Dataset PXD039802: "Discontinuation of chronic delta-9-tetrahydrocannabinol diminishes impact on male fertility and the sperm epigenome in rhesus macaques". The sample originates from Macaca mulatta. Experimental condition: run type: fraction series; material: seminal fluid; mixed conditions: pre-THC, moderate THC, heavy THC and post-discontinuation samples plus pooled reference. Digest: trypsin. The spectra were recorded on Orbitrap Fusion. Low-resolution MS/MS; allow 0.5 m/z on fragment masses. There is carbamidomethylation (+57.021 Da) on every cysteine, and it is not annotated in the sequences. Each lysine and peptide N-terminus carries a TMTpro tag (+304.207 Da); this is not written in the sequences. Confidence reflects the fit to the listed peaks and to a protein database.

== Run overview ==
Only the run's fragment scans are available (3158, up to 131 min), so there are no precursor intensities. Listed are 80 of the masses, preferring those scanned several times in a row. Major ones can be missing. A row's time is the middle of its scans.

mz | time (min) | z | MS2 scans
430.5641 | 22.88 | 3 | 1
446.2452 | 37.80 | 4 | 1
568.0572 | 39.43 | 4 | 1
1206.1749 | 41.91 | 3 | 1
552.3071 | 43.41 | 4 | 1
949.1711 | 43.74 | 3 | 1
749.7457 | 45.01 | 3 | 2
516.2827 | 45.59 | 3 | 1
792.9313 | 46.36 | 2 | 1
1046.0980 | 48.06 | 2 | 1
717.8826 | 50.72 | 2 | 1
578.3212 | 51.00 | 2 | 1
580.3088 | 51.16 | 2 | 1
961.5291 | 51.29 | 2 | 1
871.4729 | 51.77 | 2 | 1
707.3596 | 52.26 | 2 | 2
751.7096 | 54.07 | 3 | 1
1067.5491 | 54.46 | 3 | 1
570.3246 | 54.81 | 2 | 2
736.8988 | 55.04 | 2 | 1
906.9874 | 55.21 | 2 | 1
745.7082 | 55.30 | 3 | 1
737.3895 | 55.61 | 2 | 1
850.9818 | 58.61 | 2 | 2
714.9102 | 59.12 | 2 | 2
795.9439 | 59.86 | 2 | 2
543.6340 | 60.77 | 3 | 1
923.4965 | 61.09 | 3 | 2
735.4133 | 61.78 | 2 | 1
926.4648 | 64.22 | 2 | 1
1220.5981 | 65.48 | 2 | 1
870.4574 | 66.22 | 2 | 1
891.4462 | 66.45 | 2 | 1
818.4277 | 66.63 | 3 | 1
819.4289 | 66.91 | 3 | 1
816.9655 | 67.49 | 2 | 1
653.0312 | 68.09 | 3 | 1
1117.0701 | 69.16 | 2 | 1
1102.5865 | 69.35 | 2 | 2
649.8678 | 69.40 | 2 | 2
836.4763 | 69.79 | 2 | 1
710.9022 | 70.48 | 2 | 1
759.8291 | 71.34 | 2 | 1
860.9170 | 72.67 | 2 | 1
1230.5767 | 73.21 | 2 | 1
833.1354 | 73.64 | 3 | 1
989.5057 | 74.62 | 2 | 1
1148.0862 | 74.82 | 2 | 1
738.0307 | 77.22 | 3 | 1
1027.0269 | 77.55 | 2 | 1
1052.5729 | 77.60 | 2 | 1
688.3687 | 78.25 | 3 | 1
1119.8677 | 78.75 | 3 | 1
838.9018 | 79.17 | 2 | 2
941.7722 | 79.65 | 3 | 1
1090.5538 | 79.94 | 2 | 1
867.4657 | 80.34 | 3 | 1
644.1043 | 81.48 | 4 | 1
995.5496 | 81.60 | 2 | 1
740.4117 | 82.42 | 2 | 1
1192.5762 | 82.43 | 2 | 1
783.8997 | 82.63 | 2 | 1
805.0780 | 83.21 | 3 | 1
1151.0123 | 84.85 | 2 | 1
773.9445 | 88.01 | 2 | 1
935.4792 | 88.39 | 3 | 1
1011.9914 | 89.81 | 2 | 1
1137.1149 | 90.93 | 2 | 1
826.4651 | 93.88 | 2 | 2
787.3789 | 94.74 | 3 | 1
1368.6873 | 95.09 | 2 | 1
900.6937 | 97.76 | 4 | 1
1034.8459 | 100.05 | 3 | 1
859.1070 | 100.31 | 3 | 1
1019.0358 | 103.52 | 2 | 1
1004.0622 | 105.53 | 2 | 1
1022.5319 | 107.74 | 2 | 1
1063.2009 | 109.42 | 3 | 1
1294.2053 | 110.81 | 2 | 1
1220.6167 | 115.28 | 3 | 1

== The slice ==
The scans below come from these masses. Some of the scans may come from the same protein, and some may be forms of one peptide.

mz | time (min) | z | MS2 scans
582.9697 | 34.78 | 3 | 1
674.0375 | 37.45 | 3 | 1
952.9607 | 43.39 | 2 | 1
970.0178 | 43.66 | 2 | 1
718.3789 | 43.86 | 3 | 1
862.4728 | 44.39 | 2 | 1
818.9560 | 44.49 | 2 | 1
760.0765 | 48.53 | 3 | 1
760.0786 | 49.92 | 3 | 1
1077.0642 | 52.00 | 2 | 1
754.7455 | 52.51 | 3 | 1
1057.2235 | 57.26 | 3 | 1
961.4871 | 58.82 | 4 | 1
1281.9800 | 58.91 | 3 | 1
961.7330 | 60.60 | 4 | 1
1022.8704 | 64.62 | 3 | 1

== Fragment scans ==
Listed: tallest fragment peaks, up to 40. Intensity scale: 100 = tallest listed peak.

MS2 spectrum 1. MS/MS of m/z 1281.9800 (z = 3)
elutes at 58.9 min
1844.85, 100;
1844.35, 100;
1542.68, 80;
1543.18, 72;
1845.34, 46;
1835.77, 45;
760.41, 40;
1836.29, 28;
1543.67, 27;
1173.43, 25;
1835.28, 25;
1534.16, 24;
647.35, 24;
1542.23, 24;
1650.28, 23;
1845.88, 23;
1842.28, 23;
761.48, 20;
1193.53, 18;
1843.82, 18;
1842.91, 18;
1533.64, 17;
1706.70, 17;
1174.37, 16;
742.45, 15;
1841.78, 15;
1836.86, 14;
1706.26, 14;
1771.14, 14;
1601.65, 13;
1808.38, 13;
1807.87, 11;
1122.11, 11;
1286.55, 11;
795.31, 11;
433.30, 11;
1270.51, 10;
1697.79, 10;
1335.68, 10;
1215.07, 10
Fragment assignments:
- 433.30: b1 or y3
- 647.35: b3
- 742.45: b4-H2O
- 760.41: b4
- 761.48: b4 isotope
- 795.31: y7
- 1122.11: b14++
- 1173.43: y10
- 1174.37: y10 isotope
- 1193.53: y18++
- 1215.07: b16++
- 1270.51: b17-H2O++
- 1286.55: y11
- 1533.64: y24-H2O++
- 1542.68: y24++
- 1601.65: y14
- 1650.28: y26++
- 1706.26: y27++ or b25++
- 1771.14: b26++
- 1835.77: b27++
Sequences that fit:
* QITIPSQEQEHSQKAN(+0.98)EISYQSSSTEER - 45%
* QITIPSQEQEHSQKANEISYQSSSTEER selected as M+1 - 30%
* QITIPSQEQEHSQKANEISYQ(+0.98)SSSTEER - 10%
A deamidated peptide is hard to tell from a heavier isotope of the unmodified one.

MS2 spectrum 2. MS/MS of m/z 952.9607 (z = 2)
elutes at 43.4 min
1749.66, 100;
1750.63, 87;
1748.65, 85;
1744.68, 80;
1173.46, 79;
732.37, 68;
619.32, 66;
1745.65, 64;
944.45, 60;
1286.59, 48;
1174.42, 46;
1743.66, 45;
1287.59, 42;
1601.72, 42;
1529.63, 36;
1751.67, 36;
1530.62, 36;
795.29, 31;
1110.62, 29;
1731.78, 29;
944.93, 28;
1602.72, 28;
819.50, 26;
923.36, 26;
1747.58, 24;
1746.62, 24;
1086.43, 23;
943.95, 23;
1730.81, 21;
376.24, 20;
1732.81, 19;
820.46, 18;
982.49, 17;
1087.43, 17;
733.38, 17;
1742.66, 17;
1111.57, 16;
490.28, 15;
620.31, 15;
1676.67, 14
Fragment assignments:
- 376.24: b1
- 490.28: b2
- 619.32: b3
- 620.31: b3 isotope
- 732.37: b4
- 733.38: b4 isotope
- 795.29: y7
- 819.50: b5
- 820.46: b5 isotope
- 923.36: y8
- 943.95: precursor-H2O++
- 944.93: precursor-NH3++
- 982.49: b6
- 1086.43: y9
- 1087.43: y9 isotope
- 1110.62: b7
- 1111.57: b7 isotope
- 1173.46: y10
- 1174.42: y10 isotope
- 1286.59: y11
- 1287.59: y11 isotope
- 1529.63: y13
- 1530.62: y13 isotope
- 1601.72: b12
- 1602.72: b12 isotope
- 1730.81: b13
Sequences that fit:
* ANEISYQSSSTEER - 99%

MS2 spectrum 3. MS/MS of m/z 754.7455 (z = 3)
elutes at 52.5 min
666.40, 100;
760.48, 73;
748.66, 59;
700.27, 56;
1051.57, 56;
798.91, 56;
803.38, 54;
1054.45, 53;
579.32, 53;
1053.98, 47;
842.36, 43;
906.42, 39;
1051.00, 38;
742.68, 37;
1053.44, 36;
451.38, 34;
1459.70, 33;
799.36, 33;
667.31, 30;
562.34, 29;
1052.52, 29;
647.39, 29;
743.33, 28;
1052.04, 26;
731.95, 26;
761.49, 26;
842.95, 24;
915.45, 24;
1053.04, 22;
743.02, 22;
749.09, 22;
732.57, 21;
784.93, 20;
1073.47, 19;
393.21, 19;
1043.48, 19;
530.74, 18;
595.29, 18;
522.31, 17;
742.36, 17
Fragment assignments:
- 451.38: y1
- 530.74: y6++
- 562.34: y2-NH3
- 579.32: y2
- 595.29: y7++
- 647.39: b3
- 666.40: y3
- 667.31: y3 isotope
- 732.57: a4
- 743.02: y10-H2O++
- 748.66: precursor-H2O+++
- 760.48: b4
- 761.49: b4 isotope
- 798.91: b11++
- 803.38: y4
- 842.36: b12++
- 906.42: b13++
- 915.45: y13++ or y5-NH3
- 1043.48: y6-NH3
- 1073.47: b7
- 1459.70: b10
Sequences that fit:
* QITIPSQ(+0.98)EQEHSQK - 95%

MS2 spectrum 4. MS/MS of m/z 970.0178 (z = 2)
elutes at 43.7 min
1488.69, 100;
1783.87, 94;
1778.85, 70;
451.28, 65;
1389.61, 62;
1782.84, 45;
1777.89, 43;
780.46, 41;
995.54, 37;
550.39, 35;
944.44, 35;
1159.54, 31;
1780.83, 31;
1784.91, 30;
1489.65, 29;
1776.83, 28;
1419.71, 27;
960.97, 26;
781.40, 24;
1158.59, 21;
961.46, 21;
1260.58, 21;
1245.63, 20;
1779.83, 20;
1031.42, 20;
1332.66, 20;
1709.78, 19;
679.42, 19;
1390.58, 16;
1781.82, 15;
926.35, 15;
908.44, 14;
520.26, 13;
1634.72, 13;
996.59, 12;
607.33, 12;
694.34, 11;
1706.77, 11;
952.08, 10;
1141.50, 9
Fragment assignments:
- 451.28: y1
- 520.26: b2
- 550.39: y2
- 607.33: b3
- 679.42: y3
- 694.34: b4
- 780.46: y4
- 781.40: b5
- 908.44: y5
- 926.35: b6-H2O
- 944.44: b6
- 960.97: precursor-H2O++
- 995.54: y6
- 996.59: y6 isotope
- 1031.42: b7
- 1141.50: b8-H2O
- 1158.59: y7
- 1159.54: b8
- 1245.63: y8
- 1260.58: b9
- 1332.66: y9
- 1389.61: b10
- 1390.58: b10 isotope
- 1419.71: y10
- 1488.69: b11
- 1489.65: b11 isotope
Sequences that fit:
* SQSSSYSQTEVK - 99%

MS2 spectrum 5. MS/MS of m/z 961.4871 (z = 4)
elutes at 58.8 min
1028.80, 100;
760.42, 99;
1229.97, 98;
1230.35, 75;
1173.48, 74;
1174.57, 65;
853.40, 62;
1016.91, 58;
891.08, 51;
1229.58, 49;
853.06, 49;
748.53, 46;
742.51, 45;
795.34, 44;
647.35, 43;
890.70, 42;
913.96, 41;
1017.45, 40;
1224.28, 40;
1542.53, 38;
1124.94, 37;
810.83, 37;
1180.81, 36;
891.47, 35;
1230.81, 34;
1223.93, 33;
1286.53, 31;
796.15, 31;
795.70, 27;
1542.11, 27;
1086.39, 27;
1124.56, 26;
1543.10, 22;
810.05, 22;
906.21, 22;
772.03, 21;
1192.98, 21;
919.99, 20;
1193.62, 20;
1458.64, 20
Compared with scan 2, this peptide measures about 1938.01 Da heavier. Shared peaks include that scan's y7, y9, y10 and y11.
Fragment assignments:
- 647.35: b3
- 748.53: b14+++
- 760.42: b4
- 772.03: b15+++
- 795.34: y7
- 795.70: y18+++
- 810.05: b16+++
- 853.40: b17+++
- 891.08: b18+++
- 906.21: b13++ or y8-NH3
- 919.99: b19+++
- 1017.45: y15++
- 1028.80: y24+++
- 1086.39: y9
- 1124.94: y17++
- 1173.48: y10
- 1174.57: y10 isotope
- 1180.81: b26+++
- 1192.98: y18++
- 1223.93: b27+++
- 1286.53: y11
- 1458.64: b10
- 1542.53: y24++
Sequences that fit:
* QITIPSQEQEHSQKANEISYQSSSTEER - 99%

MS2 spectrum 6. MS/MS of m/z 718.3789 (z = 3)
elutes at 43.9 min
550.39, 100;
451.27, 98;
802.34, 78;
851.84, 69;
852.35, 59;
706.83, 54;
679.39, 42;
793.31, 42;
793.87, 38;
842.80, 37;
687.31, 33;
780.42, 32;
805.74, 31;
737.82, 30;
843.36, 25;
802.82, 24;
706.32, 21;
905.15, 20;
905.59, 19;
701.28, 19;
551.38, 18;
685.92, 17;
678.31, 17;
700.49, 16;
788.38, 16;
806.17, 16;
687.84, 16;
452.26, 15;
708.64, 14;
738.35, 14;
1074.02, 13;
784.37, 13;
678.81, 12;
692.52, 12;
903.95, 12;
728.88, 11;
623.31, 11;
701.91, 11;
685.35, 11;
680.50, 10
Relative to scan 4, this peptide measures about 214.09 Da heavier. Shared peaks include scan 4's y1, y2, y3 and y4.
Fragment assignments:
- 451.27: y1
- 452.26: y1 isotope
- 550.39: y2
- 551.38: y2 isotope
- 623.31: y8++ or b9++
- 678.31: b10-H2O++
- 679.39: y3
- 680.50: y3 isotope
- 687.31: b10++
- 706.32: a4
- 728.88: b11-H2O++
- 737.82: b11++
- 780.42: y4
- 793.31: b12-H2O++ or a5
- 802.34: b12++
- 851.84: b13++
Sequences that fit:
* DVSQSSSYSQTEVK - 90%

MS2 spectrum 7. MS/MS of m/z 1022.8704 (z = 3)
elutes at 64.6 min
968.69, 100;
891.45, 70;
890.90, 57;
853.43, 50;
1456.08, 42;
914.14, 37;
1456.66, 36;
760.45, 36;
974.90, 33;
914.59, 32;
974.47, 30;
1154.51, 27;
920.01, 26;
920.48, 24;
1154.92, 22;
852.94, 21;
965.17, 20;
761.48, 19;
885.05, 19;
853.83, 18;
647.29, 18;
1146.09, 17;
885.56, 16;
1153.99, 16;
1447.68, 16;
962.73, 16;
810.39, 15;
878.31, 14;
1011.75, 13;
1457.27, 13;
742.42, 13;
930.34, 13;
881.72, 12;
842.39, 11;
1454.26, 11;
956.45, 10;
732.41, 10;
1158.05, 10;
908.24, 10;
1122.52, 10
Relative to scan 5, this peptide measures about 776.33 Da lighter. Recurring here: that scan's b3, b4, b16+++, b17+++, b18+++ and b19+++. Moved by the same mass, divided by the ion's charge: scan 5's y24++ to 1154.51 (y17++ here).
Fragment assignments:
- 647.29: b3
- 760.45: b4
- 761.48: b4 isotope
- 810.39: b16+++
- 842.39: b12++
- 853.43: b17+++
- 890.90: b18+++
- 920.01: b19+++
- 974.47: b20+++
- 1122.52: b14++
- 1154.51: y17++
- 1158.05: b15++
Sequences that fit:
* QITIPSQEQEHSQKANEISYQ - 70%

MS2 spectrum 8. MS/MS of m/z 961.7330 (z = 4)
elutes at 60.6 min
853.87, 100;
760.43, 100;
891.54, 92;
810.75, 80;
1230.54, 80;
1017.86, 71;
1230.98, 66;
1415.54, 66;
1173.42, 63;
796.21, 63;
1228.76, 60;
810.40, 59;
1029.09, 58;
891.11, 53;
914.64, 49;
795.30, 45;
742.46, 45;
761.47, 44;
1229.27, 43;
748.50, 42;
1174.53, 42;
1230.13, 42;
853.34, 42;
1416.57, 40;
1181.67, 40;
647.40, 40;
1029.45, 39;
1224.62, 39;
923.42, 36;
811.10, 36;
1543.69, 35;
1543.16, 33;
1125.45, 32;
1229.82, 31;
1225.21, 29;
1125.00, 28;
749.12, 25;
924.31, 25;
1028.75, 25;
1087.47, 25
Against scan 5, the neutral mass is about 0.98 Da heavier. The peaks in common include scan 5's b4, b14+++, b16+++, b17+++, b18+++, y7, y15++ and y24+++.
Fragment assignments:
- 647.40: b3
- 748.50: b14+++
- 760.43: b4
- 761.47: b4 isotope
- 795.30: y7
- 796.21: y18+++
- 810.40: b16+++
- 853.34: b17+++
- 891.11: b18+++
- 1017.86: y15++
- 1029.09: y24+++
- 1087.47: y9
- 1125.45: y17++
- 1543.16: y24++
Sequences that fit:
* QITIPSQEQEHSQKANEISYQ(+0.98)SSSTEER - 60%
* QITIPSQEQEHSQKAN(+0.98)EISYQSSSTEER - 10%
These differ only in where the modification sits.

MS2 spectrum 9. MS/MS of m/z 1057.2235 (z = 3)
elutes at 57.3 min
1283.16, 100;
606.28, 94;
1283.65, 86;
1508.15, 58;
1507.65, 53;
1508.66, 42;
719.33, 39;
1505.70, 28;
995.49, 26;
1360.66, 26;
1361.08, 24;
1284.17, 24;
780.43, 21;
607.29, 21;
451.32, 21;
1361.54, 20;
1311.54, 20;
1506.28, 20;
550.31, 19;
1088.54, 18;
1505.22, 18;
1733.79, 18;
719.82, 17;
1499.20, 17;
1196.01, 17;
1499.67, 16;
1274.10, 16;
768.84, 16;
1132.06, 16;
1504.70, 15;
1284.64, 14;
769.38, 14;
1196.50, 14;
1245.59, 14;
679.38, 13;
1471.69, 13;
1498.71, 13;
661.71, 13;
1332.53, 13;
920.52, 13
Against scan 6, this peptide measures about 1016.53 Da heavier. Shared peaks include scan 6's y1, y2, y3 and y4.
Fragment assignments:
- 451.32: y1
- 550.31: y2
- 679.38: y3
- 719.33: b8++
- 768.84: b9++
- 780.43: y4
- 995.49: y6
- 1088.54: b15++
- 1132.06: b16++ or y15-H2O++
- 1196.01: b17++ or y16-H2O++
- 1245.59: y8
- 1274.10: y18-H2O++
- 1283.16: y18++
- 1332.53: y9
- 1360.66: b20++
- 1733.79: y13
Sequences that fit:
* GENGVQKDVSQSSSYSQTEVK - 90%

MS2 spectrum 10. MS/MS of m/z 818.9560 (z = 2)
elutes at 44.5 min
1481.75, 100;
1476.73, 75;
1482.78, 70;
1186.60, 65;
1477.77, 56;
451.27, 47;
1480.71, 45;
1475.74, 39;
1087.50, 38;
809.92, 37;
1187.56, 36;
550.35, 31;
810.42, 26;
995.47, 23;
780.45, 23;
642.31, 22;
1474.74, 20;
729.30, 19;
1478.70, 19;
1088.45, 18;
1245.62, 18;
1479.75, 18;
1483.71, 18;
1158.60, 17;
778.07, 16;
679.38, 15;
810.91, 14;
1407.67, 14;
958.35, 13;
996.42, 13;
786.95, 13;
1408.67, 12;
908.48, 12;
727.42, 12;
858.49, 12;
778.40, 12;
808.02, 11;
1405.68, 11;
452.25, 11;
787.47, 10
Compared with scan 4, this peptide measures about 302.12 Da lighter. Shared peaks include that scan's y2, y3, y4, y5, y6, y7 and y8. Shifted by that mass: that scan's b6 to 642.31 (b3 here), b7 to 729.30 (b4 here), b9 to 958.35 (b6 here), b10 to 1087.50 (b7 here), b11 to 1186.60 (b8 here).
Fragment assignments:
- 451.27: y1 or a2
- 550.35: y2
- 642.31: b3
- 679.38: y3
- 729.30: b4
- 780.45: y4
- 809.92: precursor-H2O++
- 908.48: y5
- 958.35: b6
- 995.47: y6
- 996.42: y6 isotope
- 1087.50: b7
- 1088.45: b7 isotope
- 1158.60: y7
- 1186.60: b8
- 1187.56: b8 isotope
- 1245.62: y8
Sequences that fit:
* SSYSQTEVK - 99%

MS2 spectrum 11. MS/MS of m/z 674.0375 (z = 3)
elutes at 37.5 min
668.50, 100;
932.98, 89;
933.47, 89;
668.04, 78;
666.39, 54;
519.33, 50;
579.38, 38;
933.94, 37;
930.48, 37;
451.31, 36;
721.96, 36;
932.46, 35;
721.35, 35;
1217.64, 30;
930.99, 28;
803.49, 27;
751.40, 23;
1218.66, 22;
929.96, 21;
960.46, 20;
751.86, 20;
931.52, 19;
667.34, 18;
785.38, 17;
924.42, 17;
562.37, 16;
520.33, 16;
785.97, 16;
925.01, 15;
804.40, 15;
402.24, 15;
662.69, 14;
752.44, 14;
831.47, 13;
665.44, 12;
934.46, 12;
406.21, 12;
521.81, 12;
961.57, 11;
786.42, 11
Relative to scan 3, the neutral mass is about 242.12 Da lighter. The peaks in common include that scan's y1, y2, y3 and y4. Shifted by that mass, divided by the ion's charge: scan 3's b7 to 831.47 (b5 here), b10 to 1217.64 (b8 here), b12++ to 721.35 (b10++ here).
Fragment assignments:
- 402.24: y4++
- 406.21: b1
- 451.31: y1
- 519.33: b2
- 520.33: b2 isotope
- 521.81: y6-H2O++
- 562.37: y2-NH3
- 579.38: y2
- 666.39: y3
- 667.34: y3 isotope
- 668.04: precursor-H2O+++
- 721.35: b10++
- 751.40: y10++
- 785.38: b11++ or y4-H2O
- 803.49: y4
- 804.40: y4 isotope
- 831.47: b5
- 932.46: y5
- 960.46: b6
- 961.57: b6 isotope
- 1217.64: b8
- 1218.66: b8 isotope
Sequences that fit:
* TIPSQEQEHSQK - 99%

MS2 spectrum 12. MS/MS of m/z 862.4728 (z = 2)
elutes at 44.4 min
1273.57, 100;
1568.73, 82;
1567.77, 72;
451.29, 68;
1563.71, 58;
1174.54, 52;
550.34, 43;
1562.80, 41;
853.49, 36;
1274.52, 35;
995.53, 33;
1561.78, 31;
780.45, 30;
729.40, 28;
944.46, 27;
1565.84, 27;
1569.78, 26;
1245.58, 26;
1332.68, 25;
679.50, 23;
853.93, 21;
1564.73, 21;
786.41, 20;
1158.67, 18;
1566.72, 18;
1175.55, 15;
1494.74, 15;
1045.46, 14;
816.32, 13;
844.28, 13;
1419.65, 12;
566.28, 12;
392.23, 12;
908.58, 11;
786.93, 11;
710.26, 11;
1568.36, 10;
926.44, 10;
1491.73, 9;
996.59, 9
Against scan 10, this peptide measures about 87.03 Da heavier. Shared peaks include scan 10's y2, y3, y4, y5, y6, y7 and y8. Shifted by that mass: scan 10's b3 to 729.40 (b4 here), b4 to 816.32 (b5 here), b6 to 1045.46 (b7 here), b7 to 1174.54 (b8 here), b8 to 1273.57 (b9 here).
Fragment assignments:
- 392.23: b1
- 451.29: y1 or a2
- 550.34: y2
- 566.28: b3
- 679.50: y3
- 729.40: b4
- 780.45: y4
- 816.32: b5
- 853.49: precursor-H2O++
- 908.58: y5
- 926.44: b6-H2O
- 944.46: b6
- 995.53: y6
- 996.59: y6 isotope
- 1045.46: b7
- 1158.67: y7
- 1174.54: b8
- 1175.55: b8 isotope
- 1245.58: y8
- 1273.57: b9
- 1274.52: b9 isotope
- 1332.68: y9
Sequences that fit:
* SSSYSQTEVK - 99%

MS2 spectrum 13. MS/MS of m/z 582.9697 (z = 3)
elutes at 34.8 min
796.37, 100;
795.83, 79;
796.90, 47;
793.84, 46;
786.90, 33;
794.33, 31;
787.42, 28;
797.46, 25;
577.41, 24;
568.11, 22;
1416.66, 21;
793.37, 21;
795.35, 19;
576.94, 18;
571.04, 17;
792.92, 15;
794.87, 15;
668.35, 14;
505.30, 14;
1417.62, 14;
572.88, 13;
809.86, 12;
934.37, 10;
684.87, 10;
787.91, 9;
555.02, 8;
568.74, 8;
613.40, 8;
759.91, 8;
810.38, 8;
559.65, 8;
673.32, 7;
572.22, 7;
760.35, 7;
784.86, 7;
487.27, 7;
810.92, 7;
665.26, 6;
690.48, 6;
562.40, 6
Fragment assignments:
- 487.27: b2-H2O
- 505.30: b2
- 571.04: b8-H2O++
- 576.94: precursor-H2O+++
- 665.26: y11++
- 668.35: b3
- 673.32: y5-NH3
- 690.48: y5
- 760.35: y6-NH3
- 786.90: b11++
- 796.37: b4
- 934.37: y8-NH3
- 1416.66: b10
- 1417.62: b10 isotope
Sequences that fit:
* ISYQSSSTEERR - 99%

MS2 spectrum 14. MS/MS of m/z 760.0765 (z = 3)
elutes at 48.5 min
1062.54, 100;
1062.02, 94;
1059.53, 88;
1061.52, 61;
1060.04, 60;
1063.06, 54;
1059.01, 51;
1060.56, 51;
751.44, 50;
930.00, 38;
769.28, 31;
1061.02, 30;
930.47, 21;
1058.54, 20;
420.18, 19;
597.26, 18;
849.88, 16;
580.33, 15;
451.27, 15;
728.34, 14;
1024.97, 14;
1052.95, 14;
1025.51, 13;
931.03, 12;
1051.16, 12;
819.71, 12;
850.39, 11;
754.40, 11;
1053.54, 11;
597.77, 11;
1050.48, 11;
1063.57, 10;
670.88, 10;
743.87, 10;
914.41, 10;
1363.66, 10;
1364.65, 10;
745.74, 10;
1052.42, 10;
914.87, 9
Fragment assignments:
- 420.18: b1
- 451.27: y1
- 580.33: y2
- 670.88: b9++
- 754.40: precursor-H2O+++
- 849.88: b12++
- 914.41: b13++
- 930.00: y13++
Sequences that fit:
* DVSQSSIYRQTEEK - 90%

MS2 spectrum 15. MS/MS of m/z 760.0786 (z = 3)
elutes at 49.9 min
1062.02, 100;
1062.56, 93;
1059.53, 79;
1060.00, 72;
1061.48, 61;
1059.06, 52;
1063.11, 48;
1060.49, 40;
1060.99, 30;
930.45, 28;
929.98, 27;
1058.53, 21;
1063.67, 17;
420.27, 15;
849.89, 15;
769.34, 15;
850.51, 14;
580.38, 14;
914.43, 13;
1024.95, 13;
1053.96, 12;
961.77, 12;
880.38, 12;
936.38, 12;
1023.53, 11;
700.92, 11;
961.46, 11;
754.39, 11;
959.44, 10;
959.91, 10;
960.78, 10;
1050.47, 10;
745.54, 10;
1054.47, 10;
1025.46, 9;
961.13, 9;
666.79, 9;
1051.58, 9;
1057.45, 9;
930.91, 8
Same precursor as scan 14. Recurring here: scan 14's b1, b12++, b13++, y2 and y13++.
Fragment assignments:
- 420.27: b1
- 580.38: y2
- 754.39: precursor-H2O+++
- 849.89: b12++
- 880.38: y12++ or a6
- 914.43: b13++
- 930.45: y13++
Sequences that fit:
* DVSQSSIYRQTEEK - 90%

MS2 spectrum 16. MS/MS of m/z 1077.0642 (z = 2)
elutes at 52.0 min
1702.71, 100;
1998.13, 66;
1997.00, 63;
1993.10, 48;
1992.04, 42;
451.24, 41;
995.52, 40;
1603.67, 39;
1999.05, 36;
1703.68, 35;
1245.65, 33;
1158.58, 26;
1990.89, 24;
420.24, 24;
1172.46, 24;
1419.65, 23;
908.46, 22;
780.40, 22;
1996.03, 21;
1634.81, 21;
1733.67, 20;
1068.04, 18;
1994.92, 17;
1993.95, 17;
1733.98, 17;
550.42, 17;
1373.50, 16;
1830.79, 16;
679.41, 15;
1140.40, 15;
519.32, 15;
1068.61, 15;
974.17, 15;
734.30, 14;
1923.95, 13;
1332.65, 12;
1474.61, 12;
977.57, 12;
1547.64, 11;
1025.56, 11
The same neutral mass as scan 6, at another charge, but 8 min later. The peaks in common include scan 6's y1, y2, y3 and y4.
Fragment assignments:
- 420.24: b1
- 451.24: y1
- 519.32: b2
- 550.42: y2
- 679.41: y3
- 734.30: b4
- 780.40: y4
- 908.46: b6 or y5
- 977.57: y6-H2O or b7-H2O
- 995.52: y6
- 1068.04: precursor-H2O++
- 1140.40: b8-H2O
- 1158.58: y7
- 1245.65: y8
- 1332.65: y9
- 1373.50: b10
- 1419.65: y10
- 1474.61: b11
- 1547.64: y11
- 1603.67: b12
- 1634.81: y12
- 1702.71: b13
- 1703.68: b13 isotope
- 1733.67: y13
Sequences that fit:
* DVSQSSSYSQTEVK - 99%

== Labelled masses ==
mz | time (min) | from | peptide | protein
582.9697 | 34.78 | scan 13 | ISYQSSSTEERR | Semenogelin II (A0A5F8AN13)
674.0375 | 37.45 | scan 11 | TIPSQEQEHSQK | Semenogelin II (A0A5F8AN13)
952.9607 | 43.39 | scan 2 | ANEISYQSSSTEER | Semenogelin II (A0A5F8AN13)
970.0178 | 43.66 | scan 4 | SQSSSYSQTEVK | Semenogelin II (A0A5F8AN13)
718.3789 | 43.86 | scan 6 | DVSQSSSYSQTEVK | Semenogelin II (A0A5F8AN13)
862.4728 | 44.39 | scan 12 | SSSYSQTEVK | Semenogelin II (A0A5F8AN13)
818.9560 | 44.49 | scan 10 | SSYSQTEVK | Semenogelin II (A0A5F8AN13)
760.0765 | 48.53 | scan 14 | DVSQSSIYRQTEEK | Semenogelin II (A0A5F8AN13)
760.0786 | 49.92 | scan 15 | DVSQSSIYRQTEEK | Semenogelin II (A0A5F8AN13)
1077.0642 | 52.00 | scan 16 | DVSQSSSYSQTEVK | Semenogelin II (A0A5F8AN13)
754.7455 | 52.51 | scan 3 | QITIPSQ(+0.98)EQEHSQK | Semenogelin II (A0A5F8AN13)
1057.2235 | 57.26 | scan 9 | GENGVQKDVSQSSSYSQTEVK | Semenogelin II (A0A5F8AN13)
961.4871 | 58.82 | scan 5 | QITIPSQEQEHSQKANEISYQSSSTEER | Semenogelin II (A0A5F8AN13)
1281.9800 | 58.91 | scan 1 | QITIPSQEQEHSQKAN(+0.98)EISYQSSSTEER (uncertain) | Semenogelin II (A0A5F8AN13)
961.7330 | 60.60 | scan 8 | QITIPSQEQEHSQKANEISYQ(+0.98)SSSTEER (uncertain) | Semenogelin II (A0A5F8AN13), if the peptide is right
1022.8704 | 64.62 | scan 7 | QITIPSQEQEHSQKANEISYQ (uncertain) | Semenogelin II (A0A5F8AN13), if the peptide is right

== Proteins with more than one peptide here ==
- Scans 1, 2, 3, 4, 5, 6, 9, 10, 11, 12, 13, 14, 15 and 16: 11 peptides of Semenogelin II (A0A5F8AN13). These scans cover residues 295-315, 323-351 and 362-375 of its 756 residues. Scans 7 and 8 may belong here too.